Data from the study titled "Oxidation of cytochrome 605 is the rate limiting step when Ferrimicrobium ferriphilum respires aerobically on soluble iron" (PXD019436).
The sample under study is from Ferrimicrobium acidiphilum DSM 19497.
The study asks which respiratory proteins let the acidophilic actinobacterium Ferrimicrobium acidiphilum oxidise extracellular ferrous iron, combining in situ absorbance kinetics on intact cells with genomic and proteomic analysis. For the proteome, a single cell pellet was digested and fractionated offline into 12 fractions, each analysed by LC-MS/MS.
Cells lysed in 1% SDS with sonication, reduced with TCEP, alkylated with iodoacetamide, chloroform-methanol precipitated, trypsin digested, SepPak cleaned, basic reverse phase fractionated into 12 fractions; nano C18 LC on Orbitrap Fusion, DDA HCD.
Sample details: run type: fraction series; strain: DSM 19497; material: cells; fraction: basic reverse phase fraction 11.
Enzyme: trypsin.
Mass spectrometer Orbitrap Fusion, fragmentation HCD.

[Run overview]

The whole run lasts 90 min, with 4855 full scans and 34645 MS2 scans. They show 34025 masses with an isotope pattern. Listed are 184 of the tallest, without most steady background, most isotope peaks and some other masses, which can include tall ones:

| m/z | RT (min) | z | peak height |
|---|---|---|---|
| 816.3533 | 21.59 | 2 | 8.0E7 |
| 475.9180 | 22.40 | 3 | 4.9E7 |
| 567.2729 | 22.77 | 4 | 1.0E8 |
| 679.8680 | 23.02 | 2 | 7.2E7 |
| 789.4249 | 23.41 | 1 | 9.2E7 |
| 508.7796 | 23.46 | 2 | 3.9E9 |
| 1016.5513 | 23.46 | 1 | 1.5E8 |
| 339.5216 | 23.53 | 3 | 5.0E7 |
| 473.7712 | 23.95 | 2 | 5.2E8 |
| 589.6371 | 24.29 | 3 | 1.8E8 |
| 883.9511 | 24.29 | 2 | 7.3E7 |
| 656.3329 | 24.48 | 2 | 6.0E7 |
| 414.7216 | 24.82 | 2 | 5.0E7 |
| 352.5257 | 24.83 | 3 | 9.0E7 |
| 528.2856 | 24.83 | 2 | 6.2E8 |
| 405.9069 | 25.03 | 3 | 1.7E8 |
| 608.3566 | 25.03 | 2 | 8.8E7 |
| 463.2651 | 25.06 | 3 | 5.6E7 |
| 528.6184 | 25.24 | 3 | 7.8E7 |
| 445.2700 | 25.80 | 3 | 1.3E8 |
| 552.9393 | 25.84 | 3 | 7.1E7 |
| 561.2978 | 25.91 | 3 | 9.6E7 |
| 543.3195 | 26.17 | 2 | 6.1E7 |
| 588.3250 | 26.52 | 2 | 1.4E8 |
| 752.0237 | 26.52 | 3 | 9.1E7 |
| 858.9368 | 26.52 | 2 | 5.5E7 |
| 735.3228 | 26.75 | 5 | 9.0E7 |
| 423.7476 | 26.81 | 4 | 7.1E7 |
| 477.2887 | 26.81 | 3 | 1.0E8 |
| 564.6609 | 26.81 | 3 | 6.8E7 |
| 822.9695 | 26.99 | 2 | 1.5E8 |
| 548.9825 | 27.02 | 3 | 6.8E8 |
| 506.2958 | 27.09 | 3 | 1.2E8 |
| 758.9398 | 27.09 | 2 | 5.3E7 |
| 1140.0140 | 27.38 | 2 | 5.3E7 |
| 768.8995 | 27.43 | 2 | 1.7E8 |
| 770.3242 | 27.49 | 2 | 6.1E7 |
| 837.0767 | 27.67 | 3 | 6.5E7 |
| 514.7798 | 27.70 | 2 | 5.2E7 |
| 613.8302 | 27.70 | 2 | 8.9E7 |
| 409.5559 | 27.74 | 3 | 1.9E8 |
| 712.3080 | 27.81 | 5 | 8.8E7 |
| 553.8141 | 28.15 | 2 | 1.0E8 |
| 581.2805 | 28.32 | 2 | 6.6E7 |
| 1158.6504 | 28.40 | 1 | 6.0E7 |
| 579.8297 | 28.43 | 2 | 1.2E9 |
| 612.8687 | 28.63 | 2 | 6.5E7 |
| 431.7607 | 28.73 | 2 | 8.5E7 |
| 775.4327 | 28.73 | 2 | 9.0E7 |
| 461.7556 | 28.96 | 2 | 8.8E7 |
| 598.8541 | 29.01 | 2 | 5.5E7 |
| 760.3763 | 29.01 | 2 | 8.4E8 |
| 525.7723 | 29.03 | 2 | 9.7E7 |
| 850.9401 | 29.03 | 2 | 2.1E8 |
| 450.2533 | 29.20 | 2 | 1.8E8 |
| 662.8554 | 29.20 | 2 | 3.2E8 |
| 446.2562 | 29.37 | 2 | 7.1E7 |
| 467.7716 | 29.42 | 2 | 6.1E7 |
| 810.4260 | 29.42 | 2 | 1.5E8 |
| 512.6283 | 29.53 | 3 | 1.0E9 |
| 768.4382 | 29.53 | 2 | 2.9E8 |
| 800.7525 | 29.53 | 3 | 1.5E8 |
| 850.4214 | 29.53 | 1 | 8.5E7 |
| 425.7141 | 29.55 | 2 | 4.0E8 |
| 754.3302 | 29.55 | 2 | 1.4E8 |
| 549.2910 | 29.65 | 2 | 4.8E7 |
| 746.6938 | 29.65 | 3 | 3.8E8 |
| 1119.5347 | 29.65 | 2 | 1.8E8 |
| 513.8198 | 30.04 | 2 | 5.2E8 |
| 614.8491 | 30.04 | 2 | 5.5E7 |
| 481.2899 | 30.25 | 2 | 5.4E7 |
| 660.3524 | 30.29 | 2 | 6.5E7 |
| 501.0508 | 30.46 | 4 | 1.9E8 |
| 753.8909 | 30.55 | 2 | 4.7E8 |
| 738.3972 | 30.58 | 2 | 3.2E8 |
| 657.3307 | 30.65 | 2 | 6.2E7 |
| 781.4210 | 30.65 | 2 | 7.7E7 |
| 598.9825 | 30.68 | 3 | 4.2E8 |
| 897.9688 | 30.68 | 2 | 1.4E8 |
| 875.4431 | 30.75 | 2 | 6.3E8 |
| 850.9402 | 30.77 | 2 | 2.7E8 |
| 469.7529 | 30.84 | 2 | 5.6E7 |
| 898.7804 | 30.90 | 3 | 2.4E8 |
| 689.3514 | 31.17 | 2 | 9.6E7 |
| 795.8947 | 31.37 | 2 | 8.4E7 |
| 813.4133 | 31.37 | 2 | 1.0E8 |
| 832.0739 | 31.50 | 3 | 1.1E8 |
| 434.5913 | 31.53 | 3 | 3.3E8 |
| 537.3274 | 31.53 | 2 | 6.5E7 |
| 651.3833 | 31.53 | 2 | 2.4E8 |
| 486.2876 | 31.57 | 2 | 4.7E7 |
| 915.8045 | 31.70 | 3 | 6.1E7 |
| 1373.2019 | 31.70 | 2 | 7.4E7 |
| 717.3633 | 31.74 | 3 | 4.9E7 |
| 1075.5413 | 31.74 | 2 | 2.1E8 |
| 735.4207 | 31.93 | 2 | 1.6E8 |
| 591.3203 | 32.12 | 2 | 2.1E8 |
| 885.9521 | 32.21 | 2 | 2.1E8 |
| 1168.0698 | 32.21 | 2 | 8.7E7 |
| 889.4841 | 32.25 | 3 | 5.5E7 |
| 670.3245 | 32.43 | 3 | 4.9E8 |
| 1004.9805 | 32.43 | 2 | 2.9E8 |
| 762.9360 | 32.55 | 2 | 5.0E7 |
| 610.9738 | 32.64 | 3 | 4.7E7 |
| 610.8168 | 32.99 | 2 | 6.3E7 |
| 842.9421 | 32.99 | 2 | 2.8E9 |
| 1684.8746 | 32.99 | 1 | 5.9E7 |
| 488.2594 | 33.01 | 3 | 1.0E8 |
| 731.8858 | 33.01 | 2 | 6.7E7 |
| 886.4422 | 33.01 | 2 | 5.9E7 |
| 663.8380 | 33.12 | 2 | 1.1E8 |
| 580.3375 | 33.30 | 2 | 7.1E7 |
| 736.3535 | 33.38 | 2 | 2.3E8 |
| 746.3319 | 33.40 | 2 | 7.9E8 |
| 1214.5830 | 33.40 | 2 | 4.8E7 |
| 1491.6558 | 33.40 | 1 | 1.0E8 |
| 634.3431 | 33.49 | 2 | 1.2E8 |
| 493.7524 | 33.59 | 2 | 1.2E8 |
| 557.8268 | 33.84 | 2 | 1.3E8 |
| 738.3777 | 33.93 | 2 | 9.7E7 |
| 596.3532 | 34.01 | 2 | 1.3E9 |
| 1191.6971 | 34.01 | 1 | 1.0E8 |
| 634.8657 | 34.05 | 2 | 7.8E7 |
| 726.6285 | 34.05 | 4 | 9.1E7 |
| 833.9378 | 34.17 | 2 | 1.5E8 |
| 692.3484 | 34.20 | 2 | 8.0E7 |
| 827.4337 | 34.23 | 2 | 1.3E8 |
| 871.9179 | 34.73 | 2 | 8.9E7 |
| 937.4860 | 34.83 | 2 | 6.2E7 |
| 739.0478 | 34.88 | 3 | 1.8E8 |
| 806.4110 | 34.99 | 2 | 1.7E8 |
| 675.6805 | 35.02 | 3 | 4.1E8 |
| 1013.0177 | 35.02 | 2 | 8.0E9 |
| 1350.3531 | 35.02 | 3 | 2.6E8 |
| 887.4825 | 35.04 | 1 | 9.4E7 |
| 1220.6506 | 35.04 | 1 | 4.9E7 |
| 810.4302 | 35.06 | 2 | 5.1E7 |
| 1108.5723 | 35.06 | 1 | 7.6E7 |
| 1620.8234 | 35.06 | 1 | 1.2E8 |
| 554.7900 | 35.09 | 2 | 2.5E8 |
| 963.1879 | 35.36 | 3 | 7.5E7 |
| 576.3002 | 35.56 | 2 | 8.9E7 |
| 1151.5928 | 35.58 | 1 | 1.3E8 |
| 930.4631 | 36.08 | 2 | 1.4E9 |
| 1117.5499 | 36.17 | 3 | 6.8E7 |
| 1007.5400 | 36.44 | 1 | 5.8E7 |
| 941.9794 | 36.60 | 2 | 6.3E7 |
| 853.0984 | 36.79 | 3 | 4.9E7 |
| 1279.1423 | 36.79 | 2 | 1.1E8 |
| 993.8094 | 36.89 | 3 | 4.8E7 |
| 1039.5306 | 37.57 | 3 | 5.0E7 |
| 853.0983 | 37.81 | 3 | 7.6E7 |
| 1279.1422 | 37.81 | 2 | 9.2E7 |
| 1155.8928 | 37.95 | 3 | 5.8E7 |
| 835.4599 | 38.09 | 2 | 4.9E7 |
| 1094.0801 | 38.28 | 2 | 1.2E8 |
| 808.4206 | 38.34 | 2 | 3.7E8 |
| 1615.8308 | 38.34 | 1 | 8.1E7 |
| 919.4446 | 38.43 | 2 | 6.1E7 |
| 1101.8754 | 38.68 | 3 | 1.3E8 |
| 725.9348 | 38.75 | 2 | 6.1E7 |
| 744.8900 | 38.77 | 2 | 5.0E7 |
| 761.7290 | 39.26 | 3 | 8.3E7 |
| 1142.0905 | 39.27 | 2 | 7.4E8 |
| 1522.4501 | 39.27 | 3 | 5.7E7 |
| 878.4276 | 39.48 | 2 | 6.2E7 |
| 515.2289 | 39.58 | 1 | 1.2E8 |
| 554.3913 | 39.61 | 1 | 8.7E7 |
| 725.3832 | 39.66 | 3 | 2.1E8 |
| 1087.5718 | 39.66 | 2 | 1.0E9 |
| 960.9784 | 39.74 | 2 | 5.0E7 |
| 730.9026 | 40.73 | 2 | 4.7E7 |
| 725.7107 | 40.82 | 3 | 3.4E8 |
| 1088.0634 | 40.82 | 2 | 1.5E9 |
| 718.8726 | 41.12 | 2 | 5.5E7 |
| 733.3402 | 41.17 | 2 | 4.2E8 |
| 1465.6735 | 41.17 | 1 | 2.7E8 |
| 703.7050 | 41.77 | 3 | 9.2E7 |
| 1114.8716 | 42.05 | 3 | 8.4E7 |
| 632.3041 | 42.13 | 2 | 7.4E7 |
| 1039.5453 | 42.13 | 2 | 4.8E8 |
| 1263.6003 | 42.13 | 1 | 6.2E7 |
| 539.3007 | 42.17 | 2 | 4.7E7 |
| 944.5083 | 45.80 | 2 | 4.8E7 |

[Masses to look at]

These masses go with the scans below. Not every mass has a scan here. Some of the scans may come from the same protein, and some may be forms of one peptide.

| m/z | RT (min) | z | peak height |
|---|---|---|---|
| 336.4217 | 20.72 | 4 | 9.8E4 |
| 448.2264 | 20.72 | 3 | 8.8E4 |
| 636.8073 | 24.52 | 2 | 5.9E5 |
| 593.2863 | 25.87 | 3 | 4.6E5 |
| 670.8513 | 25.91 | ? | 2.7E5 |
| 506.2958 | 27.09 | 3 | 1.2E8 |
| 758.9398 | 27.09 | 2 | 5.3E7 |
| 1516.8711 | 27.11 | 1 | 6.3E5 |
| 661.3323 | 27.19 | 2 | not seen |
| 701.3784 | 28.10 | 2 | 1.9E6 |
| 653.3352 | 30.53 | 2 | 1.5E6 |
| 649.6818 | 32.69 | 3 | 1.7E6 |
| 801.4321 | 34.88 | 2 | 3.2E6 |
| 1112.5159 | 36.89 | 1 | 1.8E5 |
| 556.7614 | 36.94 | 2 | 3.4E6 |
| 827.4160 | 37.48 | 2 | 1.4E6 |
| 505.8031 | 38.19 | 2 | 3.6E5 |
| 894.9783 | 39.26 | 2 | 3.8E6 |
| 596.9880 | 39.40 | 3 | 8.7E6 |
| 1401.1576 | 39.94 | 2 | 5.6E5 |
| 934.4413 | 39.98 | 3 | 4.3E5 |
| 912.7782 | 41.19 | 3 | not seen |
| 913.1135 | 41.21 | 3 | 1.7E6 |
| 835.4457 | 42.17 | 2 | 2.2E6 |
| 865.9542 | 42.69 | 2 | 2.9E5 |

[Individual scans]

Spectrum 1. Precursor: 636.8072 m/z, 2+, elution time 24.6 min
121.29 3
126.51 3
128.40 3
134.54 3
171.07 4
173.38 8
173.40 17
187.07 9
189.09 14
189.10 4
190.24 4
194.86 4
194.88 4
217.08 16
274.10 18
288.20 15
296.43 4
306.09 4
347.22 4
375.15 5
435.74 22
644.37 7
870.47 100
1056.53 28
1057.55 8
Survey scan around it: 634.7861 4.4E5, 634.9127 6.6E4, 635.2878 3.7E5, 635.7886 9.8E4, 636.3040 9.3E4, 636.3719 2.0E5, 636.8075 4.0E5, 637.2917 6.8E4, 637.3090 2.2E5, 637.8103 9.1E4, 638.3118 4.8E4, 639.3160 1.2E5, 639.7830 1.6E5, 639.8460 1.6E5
ID: SEGEPEQIDLR, 99%
From: Zinc-dependent sulfurtransferase SufU (sufU, A0A0D8FY45)
What each peak is:
870.47 y7
1056.53 y9
435.74 y7++
274.10 b3
217.08 b2
288.20 y2
189.09 a2
187.07 internal EG
644.37 y5

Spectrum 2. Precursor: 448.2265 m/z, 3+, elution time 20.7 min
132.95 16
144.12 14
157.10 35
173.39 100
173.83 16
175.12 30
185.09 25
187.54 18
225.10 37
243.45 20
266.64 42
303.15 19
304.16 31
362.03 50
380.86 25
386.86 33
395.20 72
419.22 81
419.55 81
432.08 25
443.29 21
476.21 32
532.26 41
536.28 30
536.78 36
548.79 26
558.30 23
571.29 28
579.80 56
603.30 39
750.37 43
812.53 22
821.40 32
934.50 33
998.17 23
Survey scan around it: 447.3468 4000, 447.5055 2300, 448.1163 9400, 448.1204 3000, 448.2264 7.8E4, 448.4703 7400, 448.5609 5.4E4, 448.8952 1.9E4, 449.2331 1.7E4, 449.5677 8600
ID: SPSHLAFAHYGR, 99%
From: Hydroxyacylglutathione hydrolase (gloB1, A0A0D8FVL8)
What each peak is:
419.55 y11+++ isotope
419.22 y11+++
395.20 y3
579.80 y10++
750.37 y6
266.64 y4++
532.26 y4
603.30 y5
225.10 internal SH
536.78 y9++ isotope
157.10 a2
386.86 y10+++
821.40 y7
175.12 y1
536.28 y9++
185.09 b2

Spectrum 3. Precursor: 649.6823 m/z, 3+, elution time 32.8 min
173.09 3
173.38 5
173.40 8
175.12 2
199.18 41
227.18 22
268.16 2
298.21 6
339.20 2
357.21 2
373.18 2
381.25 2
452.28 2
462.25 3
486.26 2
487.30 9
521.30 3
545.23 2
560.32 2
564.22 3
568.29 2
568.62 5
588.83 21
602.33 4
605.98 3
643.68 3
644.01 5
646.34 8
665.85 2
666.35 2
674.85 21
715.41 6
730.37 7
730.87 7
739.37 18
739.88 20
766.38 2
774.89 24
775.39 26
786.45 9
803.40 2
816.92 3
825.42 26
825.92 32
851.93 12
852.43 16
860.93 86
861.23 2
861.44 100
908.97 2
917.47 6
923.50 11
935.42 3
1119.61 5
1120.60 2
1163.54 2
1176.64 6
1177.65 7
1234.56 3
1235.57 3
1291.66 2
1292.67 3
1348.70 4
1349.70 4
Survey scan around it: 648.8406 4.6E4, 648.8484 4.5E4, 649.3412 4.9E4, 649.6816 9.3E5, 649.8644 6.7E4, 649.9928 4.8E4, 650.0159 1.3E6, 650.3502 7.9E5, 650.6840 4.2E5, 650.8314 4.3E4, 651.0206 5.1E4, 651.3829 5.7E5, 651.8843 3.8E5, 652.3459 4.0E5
ID: IIATAEGN(deam)GPVHALDQALR, 99%
From: Citramalate synthase (leuA2, A0A0D8FW24)
What each peak is:
861.44 y17++ isotope
860.93 y17++
199.18 a2
825.92 y16++ isotope
825.42 y16++
775.39 y15++ isotope
774.89 y15++
227.18 b2
674.85 y13++
588.83 y11++
739.88 y14++ isotope
739.37 y14++
852.43 y17-H2O++ isotope
851.93 y17-H2O++
923.50 y8
786.45 y7
487.30 y4
646.34 y12++
730.87 b15++
730.37 y14-H2O++
1177.65 y11 isotope
298.21 b3
1176.64 y11
715.41 y6
917.47 y18++
644.01 precursor-NH3+++
1349.70 y13 isotope
1348.70 y13
602.33 y5
173.09 internal AT
462.25 y8++
643.68 precursor-H2O+++
766.38 y15-NH3++
666.35 y13-H2O++ isotope
560.32 y10++
381.25 b4-H2O
175.12 y1
452.28 b5-H2O
665.85 y13-H2O++
357.21 internal IATA

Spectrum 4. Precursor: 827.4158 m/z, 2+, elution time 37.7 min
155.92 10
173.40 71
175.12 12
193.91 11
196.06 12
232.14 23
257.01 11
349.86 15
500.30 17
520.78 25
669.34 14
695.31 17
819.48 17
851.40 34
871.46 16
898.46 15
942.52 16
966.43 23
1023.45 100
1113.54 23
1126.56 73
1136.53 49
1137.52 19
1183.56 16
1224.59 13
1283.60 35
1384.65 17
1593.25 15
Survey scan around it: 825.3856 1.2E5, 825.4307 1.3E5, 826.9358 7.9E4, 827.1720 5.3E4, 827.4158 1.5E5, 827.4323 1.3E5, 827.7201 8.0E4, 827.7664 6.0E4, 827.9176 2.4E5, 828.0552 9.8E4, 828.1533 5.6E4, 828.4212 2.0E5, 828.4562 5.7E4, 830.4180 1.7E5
ID: GIVTFLGDGVYQGN(deam)GR, 90% / GIVTFLGDGVYQ(deam)GNGR, 5%
Too few site-determining ions to place the modification firmly.
From: Dihydrolipoyl dehydrogenase (lpdG, A0A0D8FY79)
What each peak is for the leading candidate:
1023.45 y10
1136.53 y11
1283.60 y12
851.40 y8
966.43 y9
232.14 y2
695.31 y6
1384.65 y13
175.12 y1

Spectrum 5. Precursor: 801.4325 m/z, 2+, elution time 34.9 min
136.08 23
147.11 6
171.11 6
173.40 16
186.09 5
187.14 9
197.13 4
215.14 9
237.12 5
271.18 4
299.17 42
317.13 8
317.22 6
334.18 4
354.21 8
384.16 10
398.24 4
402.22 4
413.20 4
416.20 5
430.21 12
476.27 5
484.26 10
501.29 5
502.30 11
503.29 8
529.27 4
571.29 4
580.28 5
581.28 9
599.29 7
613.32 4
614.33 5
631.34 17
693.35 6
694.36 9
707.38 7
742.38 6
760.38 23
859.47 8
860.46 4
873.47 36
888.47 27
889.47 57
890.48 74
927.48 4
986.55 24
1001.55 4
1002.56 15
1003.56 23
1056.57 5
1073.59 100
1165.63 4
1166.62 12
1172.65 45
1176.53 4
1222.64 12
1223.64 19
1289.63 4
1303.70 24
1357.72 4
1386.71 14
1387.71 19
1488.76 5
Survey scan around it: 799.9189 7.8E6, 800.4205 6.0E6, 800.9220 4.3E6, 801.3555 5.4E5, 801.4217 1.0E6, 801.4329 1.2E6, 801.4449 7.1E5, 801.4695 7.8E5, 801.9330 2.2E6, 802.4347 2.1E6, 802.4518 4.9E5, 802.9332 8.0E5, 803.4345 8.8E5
ID: LGQMVSLLEQ(deam)GQAVK, 65% / LGQMVSLLEQGQ(deam)AVK, 30%
Too few site-determining ions to place the modification firmly.
From: Arginine--tRNA ligase (argS, A0A0D8FYN6)
What each peak is for the leading candidate:
1073.59 y10
1172.65 y11
299.17 b3
873.47 y8
1303.70 y12
986.55 y9
760.38 y7
631.34 y6
430.21 b4
502.30 y5
317.13 internal GQM
599.29 b6-NH3
707.38 y13-H2O++
147.11 y1
742.38 y7-H2O
171.11 b2
317.22 y3
186.09 internal GQ
416.20 internal GQMV
1488.76 y14
271.18 a3
402.22 a4

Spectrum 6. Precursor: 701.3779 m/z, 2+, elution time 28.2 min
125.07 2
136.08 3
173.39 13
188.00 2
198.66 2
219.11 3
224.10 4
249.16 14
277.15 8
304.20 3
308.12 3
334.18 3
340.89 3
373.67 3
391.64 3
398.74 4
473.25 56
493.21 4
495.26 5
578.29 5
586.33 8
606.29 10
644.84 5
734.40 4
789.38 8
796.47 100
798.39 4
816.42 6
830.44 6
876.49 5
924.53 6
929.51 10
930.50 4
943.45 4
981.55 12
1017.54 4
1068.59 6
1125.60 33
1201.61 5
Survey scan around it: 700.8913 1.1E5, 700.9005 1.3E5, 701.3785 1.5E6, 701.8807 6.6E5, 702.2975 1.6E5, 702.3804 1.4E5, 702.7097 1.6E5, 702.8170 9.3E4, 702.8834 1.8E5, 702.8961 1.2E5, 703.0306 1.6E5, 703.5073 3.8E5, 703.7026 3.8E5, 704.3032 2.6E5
ID: IYGSGQPLLPGGSR, 99%
From: Pyridoxamine 5'-phosphate oxidase (FEAC_23640, A0A0D8FRI9)
What each peak is:
796.47 y8
473.25 y5
1125.60 y12
249.16 a2
981.55 y10
606.29 b6
929.51 b9
277.15 b2
586.33 y6
816.42 b8
924.53 y9
1068.59 y11
644.84 y13++
578.29 a6
398.74 y8++
334.18 b3
308.12 internal YGS
136.08 immonium Y

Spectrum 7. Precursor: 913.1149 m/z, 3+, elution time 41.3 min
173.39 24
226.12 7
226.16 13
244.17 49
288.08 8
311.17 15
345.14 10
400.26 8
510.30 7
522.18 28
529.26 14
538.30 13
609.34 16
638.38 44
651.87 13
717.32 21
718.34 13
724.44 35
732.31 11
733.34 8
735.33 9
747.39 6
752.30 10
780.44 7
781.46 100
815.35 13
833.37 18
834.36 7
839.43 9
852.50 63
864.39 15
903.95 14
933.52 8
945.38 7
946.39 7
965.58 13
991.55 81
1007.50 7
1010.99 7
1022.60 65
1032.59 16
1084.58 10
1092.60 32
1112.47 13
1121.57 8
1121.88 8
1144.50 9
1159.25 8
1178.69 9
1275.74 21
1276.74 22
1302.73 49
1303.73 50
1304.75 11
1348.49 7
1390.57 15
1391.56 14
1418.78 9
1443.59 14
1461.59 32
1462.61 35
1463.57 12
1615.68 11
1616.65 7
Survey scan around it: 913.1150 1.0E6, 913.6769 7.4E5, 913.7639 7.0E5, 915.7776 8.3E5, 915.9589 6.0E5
ID: LIDDMFETM(ox)YDAPGVGLAGPQVGVPK at M+1, 98%
From: Peptide deformylase (def, A0A0D8FST1)
What each peak is:
781.46 y8
1022.60 y11
852.50 y9
244.17 y2
638.38 y14++
724.44 y7
1461.59 b12
1276.74 y14 isotope
1275.74 y14
717.32 b6-H2O
864.39 b7
1390.57 b11
311.17 internal PGVG
1443.59 b12-H2O
226.16 y2-H2O
965.58 y10
1112.47 b9
1615.68 b14
1178.69 y13
400.26 y4
226.12 internal PQ

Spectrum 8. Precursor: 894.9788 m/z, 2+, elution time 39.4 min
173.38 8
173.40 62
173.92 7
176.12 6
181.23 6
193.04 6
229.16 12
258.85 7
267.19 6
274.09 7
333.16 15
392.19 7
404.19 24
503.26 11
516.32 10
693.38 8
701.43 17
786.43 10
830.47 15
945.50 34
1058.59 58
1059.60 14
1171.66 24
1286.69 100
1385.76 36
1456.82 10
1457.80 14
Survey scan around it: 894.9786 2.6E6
ID: FANAVDILDEGKDLLR, 99%
From: Hydroxyacylglutathione hydrolase (gloB1, A0A0D8FVL8)
What each peak is:
1286.69 y11
1058.59 y9
1385.76 y12
945.50 y8
1171.66 y10
404.19 b4
701.43 y6
830.47 y7
333.16 b3
503.26 b5
1456.82 y13
516.32 y4
693.38 y12++

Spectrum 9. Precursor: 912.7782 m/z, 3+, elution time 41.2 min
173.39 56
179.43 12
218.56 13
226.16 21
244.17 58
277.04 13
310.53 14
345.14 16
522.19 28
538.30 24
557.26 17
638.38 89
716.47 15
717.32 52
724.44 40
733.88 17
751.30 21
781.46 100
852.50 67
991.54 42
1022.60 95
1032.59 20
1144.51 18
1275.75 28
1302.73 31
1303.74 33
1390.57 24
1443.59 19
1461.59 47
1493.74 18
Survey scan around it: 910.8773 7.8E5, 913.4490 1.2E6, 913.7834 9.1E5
ID: LIDDM(ox)FETMYDAPGVGLAGPQVGVPK, 45% / LIDDMFETM(ox)YDAPGVGLAGPQVGVPK, 45%
Too few site-determining ions to place the modification firmly.
From: Peptide deformylase (def, A0A0D8FST1)
What each peak is for the leading candidate:
781.46 y8
1022.60 y11
638.38 y14++
852.50 y9
244.17 y2
1461.59 b12
724.44 y7
1275.75 y14
1390.57 b11
226.16 y2-H2O
1443.59 b12-H2O

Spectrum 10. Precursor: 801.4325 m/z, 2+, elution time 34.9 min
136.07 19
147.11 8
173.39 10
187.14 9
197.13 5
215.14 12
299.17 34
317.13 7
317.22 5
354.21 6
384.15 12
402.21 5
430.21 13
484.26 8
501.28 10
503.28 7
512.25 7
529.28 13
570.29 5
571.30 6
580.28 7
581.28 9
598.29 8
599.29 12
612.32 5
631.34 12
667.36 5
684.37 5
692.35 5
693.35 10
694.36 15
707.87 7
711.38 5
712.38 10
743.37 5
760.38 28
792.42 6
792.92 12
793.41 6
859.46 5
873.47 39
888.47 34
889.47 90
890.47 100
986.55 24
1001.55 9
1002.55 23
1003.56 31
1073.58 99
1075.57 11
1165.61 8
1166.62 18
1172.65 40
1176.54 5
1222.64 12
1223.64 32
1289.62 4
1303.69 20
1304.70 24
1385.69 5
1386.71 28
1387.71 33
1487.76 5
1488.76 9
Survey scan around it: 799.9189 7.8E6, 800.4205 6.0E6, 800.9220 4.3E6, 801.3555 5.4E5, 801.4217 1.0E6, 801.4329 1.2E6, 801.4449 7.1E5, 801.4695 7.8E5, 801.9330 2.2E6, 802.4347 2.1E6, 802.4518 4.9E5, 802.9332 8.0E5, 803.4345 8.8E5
ID: LGQMVSLLEQGQ(deam)AVK, 95%
From: Arginine--tRNA ligase (argS, A0A0D8FYN6)
What each peak is:
1073.58 y10
1172.65 y11
873.47 y8
299.17 b3
760.38 y7
1304.70 y12 isotope
986.55 y9
1303.69 y12
529.28 b5
430.21 b4
631.34 y6
792.92 precursor-NH3++
599.29 b6-NH3
501.28 a5
1488.76 y14
147.11 y1
503.28 y5
512.25 b5-NH3
317.13 internal GQM
792.42 precursor-H2O++
317.22 y3
402.21 a4

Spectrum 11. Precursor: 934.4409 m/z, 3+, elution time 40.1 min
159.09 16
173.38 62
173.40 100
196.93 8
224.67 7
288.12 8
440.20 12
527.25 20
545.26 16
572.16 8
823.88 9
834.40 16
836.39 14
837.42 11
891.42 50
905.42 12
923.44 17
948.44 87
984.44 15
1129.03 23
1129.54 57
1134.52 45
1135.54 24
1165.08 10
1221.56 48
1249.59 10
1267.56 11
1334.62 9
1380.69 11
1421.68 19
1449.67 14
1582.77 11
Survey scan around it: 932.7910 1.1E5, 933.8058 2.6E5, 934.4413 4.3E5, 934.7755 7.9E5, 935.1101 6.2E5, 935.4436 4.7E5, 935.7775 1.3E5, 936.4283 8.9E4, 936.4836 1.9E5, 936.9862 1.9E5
ID: VSEASAPGGPMPDAISISWGGPESTWSK, 90%
From: Pseudomonalisin (pcp4, A0A0D8FTV2)
What each peak is:
948.44 y9
891.42 y8
1221.56 y11
1134.52 y10
1129.03 y22++
527.25 b6-H2O
1421.68 y13
159.09 immonium W
545.26 b6
834.40 y7
984.44 b11
1449.67 b16-H2O
440.20 internal PGGPM
1267.56 b14
1334.62 y12
288.12 internal SEA

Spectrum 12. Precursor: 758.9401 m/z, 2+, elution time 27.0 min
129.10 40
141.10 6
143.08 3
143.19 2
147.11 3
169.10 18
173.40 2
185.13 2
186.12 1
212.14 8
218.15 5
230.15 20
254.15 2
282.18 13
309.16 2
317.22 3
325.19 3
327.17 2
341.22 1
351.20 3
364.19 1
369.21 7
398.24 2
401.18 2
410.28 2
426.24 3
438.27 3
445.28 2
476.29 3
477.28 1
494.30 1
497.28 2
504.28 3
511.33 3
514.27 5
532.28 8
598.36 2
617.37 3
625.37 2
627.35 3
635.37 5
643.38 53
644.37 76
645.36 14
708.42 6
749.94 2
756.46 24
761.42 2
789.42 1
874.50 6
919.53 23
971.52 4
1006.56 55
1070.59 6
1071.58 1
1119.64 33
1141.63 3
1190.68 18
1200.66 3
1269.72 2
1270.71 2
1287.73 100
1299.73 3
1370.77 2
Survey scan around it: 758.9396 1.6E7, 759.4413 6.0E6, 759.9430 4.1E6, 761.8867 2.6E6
ID: TKPALSYLPTQVAK, 99%
From: Pseudomonalisin (pcp4, A0A0D8FTV2)
What each peak is:
1287.73 y12
644.37 y12++
1006.56 y9
643.38 y6
129.10 y1-H2O
1119.64 y10
756.46 y7
919.53 y8
230.15 b2
169.10 internal PA
1190.68 y11
645.36 internal PALSYL
282.18 internal PAL
532.28 internal PALSY
212.14 b2-H2O
369.21 internal PALS
874.50 b8
141.10 internal PA-CO
708.42 y13++
635.37 y12-H2O++
218.15 y2
426.24 internal PTQV
511.33 b5
317.22 y3
147.11 y1
1200.66 b11
1299.73 b12
497.28 internal PTQVA
327.17 internal PTQ
185.13 internal AL
1269.72 y12-H2O
1270.71 y12-NH3
598.36 b6
410.28 internal KPAL
749.94 precursor-H2O++
761.42 b7
625.37 y6-H2O
445.28 y4
1370.77 b13
398.24 b4
309.16 internal PTQ-H2O
494.30 b5-NH3
477.28 b9-H2O++
364.19 internal LSY

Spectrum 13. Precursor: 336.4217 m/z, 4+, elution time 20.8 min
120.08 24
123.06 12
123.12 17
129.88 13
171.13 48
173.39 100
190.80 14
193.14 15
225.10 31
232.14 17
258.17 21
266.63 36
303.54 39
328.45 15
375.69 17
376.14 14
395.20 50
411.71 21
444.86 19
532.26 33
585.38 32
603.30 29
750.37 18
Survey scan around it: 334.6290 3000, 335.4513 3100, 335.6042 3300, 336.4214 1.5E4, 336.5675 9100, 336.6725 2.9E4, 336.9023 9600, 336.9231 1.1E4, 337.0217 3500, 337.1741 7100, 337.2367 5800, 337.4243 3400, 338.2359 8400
Same neutral mass as scan 2, at another charge and at about the same time. The peaks in common include scan 2's y3, y4, y4++, y5 and y6.
ID: SPSHLAFAHYGR, 90%
From: Hydroxyacylglutathione hydrolase (gloB1, A0A0D8FVL8)
What each peak is:
395.20 y3
266.63 y4++
532.26 y4
603.30 y5
120.08 immonium F
750.37 y6
232.14 y2
375.69 y6++

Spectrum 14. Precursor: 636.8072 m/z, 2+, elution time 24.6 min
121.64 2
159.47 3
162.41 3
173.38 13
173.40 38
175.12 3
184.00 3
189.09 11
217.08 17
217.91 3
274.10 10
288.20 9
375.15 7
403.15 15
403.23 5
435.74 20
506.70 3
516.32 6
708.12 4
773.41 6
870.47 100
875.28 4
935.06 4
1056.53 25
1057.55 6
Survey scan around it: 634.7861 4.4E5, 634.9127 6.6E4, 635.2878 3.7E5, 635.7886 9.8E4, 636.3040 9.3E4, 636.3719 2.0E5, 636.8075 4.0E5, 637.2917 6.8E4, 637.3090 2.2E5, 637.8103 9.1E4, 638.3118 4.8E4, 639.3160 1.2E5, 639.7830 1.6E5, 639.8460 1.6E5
Same precursor as scan 1 and at about the same time. The peaks in common include that scan's b2, b3, y2, y7, y7++ and y9.
ID: SEGEPEQIDLR, 99%
From: Zinc-dependent sulfurtransferase SufU (sufU, A0A0D8FY45)
What each peak is:
870.47 y7
1056.53 y9
435.74 y7++
217.08 b2
403.15 b4
189.09 a2
274.10 b3
288.20 y2
375.15 a4
516.32 y4
773.41 y6
403.23 y3
175.12 y1

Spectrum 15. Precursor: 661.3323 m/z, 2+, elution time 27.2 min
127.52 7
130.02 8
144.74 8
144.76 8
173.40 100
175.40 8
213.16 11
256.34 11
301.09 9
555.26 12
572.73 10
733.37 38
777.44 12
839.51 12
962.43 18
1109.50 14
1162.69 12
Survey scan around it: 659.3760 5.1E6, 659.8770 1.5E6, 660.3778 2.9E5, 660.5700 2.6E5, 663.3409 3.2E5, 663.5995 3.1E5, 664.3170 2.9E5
ID: VLFNDPGTGVM(ox)R, 90%
From: Urocanate hydratase (hutU, A0A0D8FVF6)
What each peak is:
733.37 y7
962.43 y9
1109.50 y10
555.26 y10++
213.16 b2

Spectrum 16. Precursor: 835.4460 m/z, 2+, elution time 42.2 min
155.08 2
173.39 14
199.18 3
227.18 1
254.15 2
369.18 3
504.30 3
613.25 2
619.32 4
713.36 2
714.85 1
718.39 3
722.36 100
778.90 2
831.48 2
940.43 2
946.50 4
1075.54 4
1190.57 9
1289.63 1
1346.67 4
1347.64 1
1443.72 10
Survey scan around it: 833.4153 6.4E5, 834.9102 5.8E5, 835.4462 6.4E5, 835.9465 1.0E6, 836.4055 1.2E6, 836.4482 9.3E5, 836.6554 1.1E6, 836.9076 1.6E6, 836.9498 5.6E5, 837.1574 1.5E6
ID: LLPGVDQ(deam)DLVDVMVR, 99%
From: Dihydrolipoyl dehydrogenase (lpdG, A0A0D8FY79)
What each peak is:
722.36 y13++
1443.72 y13
1190.57 y10
1346.67 y12
619.32 y5
946.50 y8
1075.54 y9
718.39 y6
504.30 y4
369.18 internal PGVD
199.18 a2
831.48 y7
155.08 internal PG
778.90 y14++
713.36 y13-H2O++
254.15 internal PGV
227.18 b2

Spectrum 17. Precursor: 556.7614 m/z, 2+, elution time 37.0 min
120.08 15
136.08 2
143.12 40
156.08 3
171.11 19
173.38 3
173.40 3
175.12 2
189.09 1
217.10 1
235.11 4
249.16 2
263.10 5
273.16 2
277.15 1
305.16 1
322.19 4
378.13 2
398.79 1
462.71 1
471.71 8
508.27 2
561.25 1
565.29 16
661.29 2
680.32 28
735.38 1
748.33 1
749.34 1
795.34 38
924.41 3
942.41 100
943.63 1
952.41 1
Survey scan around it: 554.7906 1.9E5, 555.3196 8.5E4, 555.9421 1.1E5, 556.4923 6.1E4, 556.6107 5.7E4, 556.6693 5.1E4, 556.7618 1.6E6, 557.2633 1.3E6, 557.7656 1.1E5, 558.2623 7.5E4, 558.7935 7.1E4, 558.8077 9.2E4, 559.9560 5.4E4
ID: AVFDDGWFR, 99%
From: Long-chain-fatty-acid--CoA ligase (lcfB1, A0A0D8FUR8)
What each peak is:
942.41 y7
143.12 a2
795.34 y6
680.32 y5
171.11 b2
565.29 y4
120.08 immonium F
471.71 y7++
263.10 internal FD
235.11 internal FD-CO
322.19 y2
924.41 y7-H2O
378.13 internal FDD
175.12 y1
508.27 y3
462.71 y7-H2O++
305.16 y2-NH3

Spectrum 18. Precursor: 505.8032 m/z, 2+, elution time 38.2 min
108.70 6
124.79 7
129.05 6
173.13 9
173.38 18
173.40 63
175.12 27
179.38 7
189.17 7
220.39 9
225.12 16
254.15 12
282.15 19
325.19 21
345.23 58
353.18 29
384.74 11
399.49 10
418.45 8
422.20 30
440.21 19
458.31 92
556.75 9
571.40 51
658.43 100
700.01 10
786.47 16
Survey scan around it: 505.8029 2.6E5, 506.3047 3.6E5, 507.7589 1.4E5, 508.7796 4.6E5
ID: (pyro)-QLGASIIAVR, 99%
From: Arginine--tRNA ligase (argS, A0A0D8FYN6)
What each peak is:
658.43 y6
458.31 y4
345.23 y3
571.40 y5
422.20 b5-H2O
353.18 b4
175.12 y1
325.19 a4
282.15 b3
440.21 b5
225.12 b2
254.15 a3
384.74 y8-H2O++

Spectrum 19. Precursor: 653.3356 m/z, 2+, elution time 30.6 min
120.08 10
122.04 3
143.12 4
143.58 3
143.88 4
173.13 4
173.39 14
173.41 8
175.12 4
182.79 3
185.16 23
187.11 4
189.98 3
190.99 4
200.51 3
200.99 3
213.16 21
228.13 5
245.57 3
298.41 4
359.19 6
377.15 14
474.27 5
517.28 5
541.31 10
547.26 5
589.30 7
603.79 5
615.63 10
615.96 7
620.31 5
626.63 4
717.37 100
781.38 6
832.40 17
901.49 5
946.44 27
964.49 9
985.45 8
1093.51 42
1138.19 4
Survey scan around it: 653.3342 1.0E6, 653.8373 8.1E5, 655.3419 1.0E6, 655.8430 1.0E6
Against scan 15, this peptide measures about 15.99 Da lighter. Shared peaks include scan 15's b2. Shifted by that mass, divided by the ion's charge: that scan's y7 to 717.37, y9 to 946.44, y10 to 1093.51, y10++ to 547.26.
ID: VLFNDPGTGVMR, 99%
From: Urocanate hydratase (hutU, A0A0D8FVF6)
What each peak is:
717.37 y7
1093.51 y10
946.44 y9
185.16 a2
213.16 b2
832.40 y8
377.15 internal FND
120.08 immonium F
589.30 b5
359.19 y7++
547.26 y10++
474.27 b4
620.31 y6
175.12 y1

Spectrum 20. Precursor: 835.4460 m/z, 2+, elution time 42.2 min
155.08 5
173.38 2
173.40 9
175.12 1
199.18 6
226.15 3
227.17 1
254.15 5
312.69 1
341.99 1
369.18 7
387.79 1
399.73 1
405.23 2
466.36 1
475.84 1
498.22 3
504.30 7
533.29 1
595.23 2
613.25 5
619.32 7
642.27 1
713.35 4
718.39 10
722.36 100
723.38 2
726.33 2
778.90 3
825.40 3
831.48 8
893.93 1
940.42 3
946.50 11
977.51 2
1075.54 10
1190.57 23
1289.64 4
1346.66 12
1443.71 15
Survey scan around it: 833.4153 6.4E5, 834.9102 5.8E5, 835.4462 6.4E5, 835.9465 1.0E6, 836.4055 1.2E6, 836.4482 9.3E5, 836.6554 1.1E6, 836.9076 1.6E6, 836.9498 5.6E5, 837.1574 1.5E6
The same precursor as scan 16 and at about the same time. The peaks in common include that scan's y7, y8, y9, y10, y12, y13, y13++ and y14++.
ID: LLPGVDQ(deam)DLVDVMVR, 99%
From: Dihydrolipoyl dehydrogenase (lpdG, A0A0D8FY79)
What each peak is:
722.36 y13++
1190.57 y10
1443.71 y13
1346.66 y12
946.50 y8
1075.54 y9
718.39 y6
831.48 y7
504.30 y4
369.18 internal PGVD
619.32 y5
199.18 a2
254.15 internal PGV
613.25 internal PGVDQ(deam)D
155.08 internal PG
713.35 y13-H2O++
1289.64 y11
498.22 internal PGVDQ(deam)
778.90 y14++
405.23 y3
175.12 y1
227.17 b2

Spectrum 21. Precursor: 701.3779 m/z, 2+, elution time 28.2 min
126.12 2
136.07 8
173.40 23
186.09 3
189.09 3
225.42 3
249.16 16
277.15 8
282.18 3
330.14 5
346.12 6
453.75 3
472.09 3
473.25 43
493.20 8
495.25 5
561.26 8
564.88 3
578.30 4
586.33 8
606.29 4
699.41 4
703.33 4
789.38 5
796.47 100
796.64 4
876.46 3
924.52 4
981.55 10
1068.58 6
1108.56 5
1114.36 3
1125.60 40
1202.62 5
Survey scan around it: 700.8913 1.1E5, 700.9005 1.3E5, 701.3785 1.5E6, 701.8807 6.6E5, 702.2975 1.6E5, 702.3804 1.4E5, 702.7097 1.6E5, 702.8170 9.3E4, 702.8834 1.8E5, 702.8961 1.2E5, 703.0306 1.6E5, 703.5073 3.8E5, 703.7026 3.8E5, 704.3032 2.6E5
The same precursor as scan 6 and at about the same time. Recurring here: scan 6's b6, y5, y6, y8, y9, y10, y11 and y12.
ID: IYGSGQPLLPGGSR, 99%
From: Pyridoxamine 5'-phosphate oxidase (FEAC_23640, A0A0D8FRI9)
What each peak is:
796.47 y8
473.25 y5
1125.60 y12
249.16 a2
981.55 y10
586.33 y6
277.15 b2
136.07 immonium Y
1068.58 y11
330.14 internal GSGQ
1108.56 y12-NH3
606.29 b6
699.41 y7
924.52 y9
186.09 internal GQ

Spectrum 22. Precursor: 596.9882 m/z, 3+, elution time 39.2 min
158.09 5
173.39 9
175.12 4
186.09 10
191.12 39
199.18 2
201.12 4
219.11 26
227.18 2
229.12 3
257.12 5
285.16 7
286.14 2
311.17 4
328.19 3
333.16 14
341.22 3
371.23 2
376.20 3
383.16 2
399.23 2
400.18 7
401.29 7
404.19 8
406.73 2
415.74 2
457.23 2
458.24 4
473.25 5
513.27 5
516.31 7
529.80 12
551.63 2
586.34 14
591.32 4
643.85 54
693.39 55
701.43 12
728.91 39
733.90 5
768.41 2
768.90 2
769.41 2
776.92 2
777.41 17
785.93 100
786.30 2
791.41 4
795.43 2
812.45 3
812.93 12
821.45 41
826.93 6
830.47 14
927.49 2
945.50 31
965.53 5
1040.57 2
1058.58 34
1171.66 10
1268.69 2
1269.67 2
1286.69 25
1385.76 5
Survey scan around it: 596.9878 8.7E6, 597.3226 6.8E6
Same neutral mass as scan 8, at another charge and at about the same time. Recurring here: that scan's y6, y7, y8, y9, y10, y11, y12 and y12++.
ID: FANAVDILDEGKDLLR, 99%
From: Hydroxyacylglutathione hydrolase (gloB1, A0A0D8FVL8)
What each peak is:
785.93 y14++
693.39 y12++
643.85 y11++
821.45 y15++
728.91 y13++
191.12 a2
1058.58 y9
945.50 y8
219.11 b2
1286.69 y11
777.41 y14-NH3++
333.16 b3
586.34 y10++
830.47 y7
701.43 y6
529.80 y9++
812.93 y15-NH3++
1171.66 y10
186.09 internal AN
404.19 b4
400.18 internal NAVD
285.16 internal NAV
516.31 y4
401.29 y3
473.25 y8++
257.12 internal ANA
158.09 y1-NH3
1385.76 y12
591.32 precursor-NH3+++
201.12 internal DI-CO
175.12 y1
229.12 internal DI
376.20 a4
328.19 internal VDI
286.14 internal AVD
415.74 y7++
927.49 y8-H2O
199.18 internal IL-CO
406.73 y7-H2O++
1268.69 y11-H2O
1040.57 y9-H2O
399.23 internal AVDI
776.92 y14-H2O++
1269.67 y11-NH3
457.23 internal DILD
227.18 internal IL

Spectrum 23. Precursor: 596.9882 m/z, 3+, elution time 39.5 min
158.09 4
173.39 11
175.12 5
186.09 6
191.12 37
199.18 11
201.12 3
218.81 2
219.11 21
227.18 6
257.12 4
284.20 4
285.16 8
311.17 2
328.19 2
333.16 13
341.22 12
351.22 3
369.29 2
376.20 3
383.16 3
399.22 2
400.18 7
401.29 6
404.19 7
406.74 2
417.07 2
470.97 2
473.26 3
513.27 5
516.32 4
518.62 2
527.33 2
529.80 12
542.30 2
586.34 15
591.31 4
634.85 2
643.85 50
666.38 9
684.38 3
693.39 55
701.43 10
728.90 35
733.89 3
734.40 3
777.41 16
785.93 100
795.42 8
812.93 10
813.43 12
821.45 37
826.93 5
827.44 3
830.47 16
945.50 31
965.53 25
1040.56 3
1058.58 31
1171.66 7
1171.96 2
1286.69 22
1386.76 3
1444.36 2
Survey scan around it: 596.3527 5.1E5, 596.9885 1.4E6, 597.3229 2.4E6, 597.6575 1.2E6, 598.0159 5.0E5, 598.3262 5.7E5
The same precursor as scan 22 and at about the same time. Shared peaks include scan 22's y10, y10++, y11, y11++, y12++, y13++, y14++ and y15++.
ID: FANAVDILDEGKDLLR, 99%
From: Hydroxyacylglutathione hydrolase (gloB1, A0A0D8FVL8)
What each peak is:
785.93 y14++
693.39 y12++
643.85 y11++
821.45 y15++
191.12 a2
728.90 y13++
1058.58 y9
945.50 y8
1286.69 y11
219.11 b2
777.41 y14-NH3++
830.47 y7
586.34 y10++
333.16 b3
529.80 y9++
813.43 y15-NH3++ isotope
701.43 y6
812.93 y15-NH3++
285.16 internal NAV
404.19 b4
400.18 internal NAVD
1171.66 y10
186.09 internal AN
401.29 y3
175.12 y1
516.32 y4
591.31 precursor-NH3+++
257.12 internal ANA
158.09 y1-NH3
473.26 y8++
376.20 a4
684.38 y12-H2O++
351.22 y6++
399.22 internal AVDI
634.85 y11-H2O++
406.74 y7-H2O++
Probably mixed in: LLGLEPIDPPK [z=2] - b2 227.18, b3 284.20, y3 341.22, y6 666.38, y7 795.42, y9 965.53

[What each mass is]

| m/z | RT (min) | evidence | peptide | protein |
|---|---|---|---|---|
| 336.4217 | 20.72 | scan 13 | SPSHLAFAHYGR | gloB1 |
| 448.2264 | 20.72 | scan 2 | SPSHLAFAHYGR | gloB1 |
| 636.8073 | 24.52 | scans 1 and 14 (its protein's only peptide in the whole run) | SEGEPEQIDLR | sufU (rests on one peptide) |
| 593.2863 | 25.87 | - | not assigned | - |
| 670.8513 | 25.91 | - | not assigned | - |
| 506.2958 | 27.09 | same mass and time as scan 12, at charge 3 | TKPALSYLPTQVAK | pcp4 |
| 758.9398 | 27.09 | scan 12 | TKPALSYLPTQVAK | pcp4 |
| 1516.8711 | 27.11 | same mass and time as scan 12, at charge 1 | TKPALSYLPTQVAK | pcp4 |
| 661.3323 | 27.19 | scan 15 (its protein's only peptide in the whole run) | VLFNDPGTGVM(ox)R | hutU (rests on one peptide) |
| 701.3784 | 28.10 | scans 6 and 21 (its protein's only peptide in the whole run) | IYGSGQPLLPGGSR | Pyridoxamine 5'-phosphate oxidase (A0A0D8FRI9) (rests on one peptide) |
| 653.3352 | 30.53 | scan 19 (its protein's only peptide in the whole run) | VLFNDPGTGVMR | hutU (rests on one peptide) |
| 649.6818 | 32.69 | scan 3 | IIATAEGN(deam)GPVHALDQALR | leuA2 |
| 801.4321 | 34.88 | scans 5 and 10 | LGQMVSLLEQGQ(deam)AVK | argS |
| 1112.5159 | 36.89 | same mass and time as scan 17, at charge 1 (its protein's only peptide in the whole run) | AVFDDGWFR | lcfB1 (rests on one peptide) |
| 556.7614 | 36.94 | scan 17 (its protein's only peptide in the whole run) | AVFDDGWFR | lcfB1 (rests on one peptide) |
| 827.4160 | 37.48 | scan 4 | GIVTFLGDGVYQGN(deam)GR (site uncertain) | lpdG |
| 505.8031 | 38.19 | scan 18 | (pyro)-QLGASIIAVR | argS |
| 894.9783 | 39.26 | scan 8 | FANAVDILDEGKDLLR | gloB1 |
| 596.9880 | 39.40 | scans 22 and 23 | FANAVDILDEGKDLLR | gloB1 |
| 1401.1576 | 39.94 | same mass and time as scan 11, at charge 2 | VSEASAPGGPMPDAISISWGGPESTWSK | pcp4 |
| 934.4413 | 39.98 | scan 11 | VSEASAPGGPMPDAISISWGGPESTWSK | pcp4 |
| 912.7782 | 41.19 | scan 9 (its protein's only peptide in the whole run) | LIDDM(ox)FETMYDAPGVGLAGPQVGVPK (site uncertain) | def (rests on one peptide) |
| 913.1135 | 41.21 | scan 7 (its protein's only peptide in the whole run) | LIDDMFETM(ox)YDAPGVGLAGPQVGVPK at M+1 | def (rests on one peptide) |
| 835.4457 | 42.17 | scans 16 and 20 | LLPGVDQ(deam)DLVDVMVR | lpdG |
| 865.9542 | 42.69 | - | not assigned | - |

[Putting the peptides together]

- Scans 2, 8, 13, 22 and 23: 2 peptides of Hydroxyacylglutathione hydrolase (gloB1, A0A0D8FVL8). These scans cover residues 213-240 of its 311 residues.
- Scans 4, 16 and 20: 2 peptides of Dihydrolipoyl dehydrogenase (lpdG, A0A0D8FY79). These scans cover residues 109-124 and 207-221 of its 462 residues.
- Scans 5, 10 and 18: 2 peptides of Arginine--tRNA ligase (argS, A0A0D8FYN6). These scans cover residues 176-185 and 351-365 of its 540 residues.
- Scans 11 and 12: 2 peptides of Pseudomonalisin (pcp4, A0A0D8FTV2). These scans cover residues 126-139 and 235-262 of its 483 residues.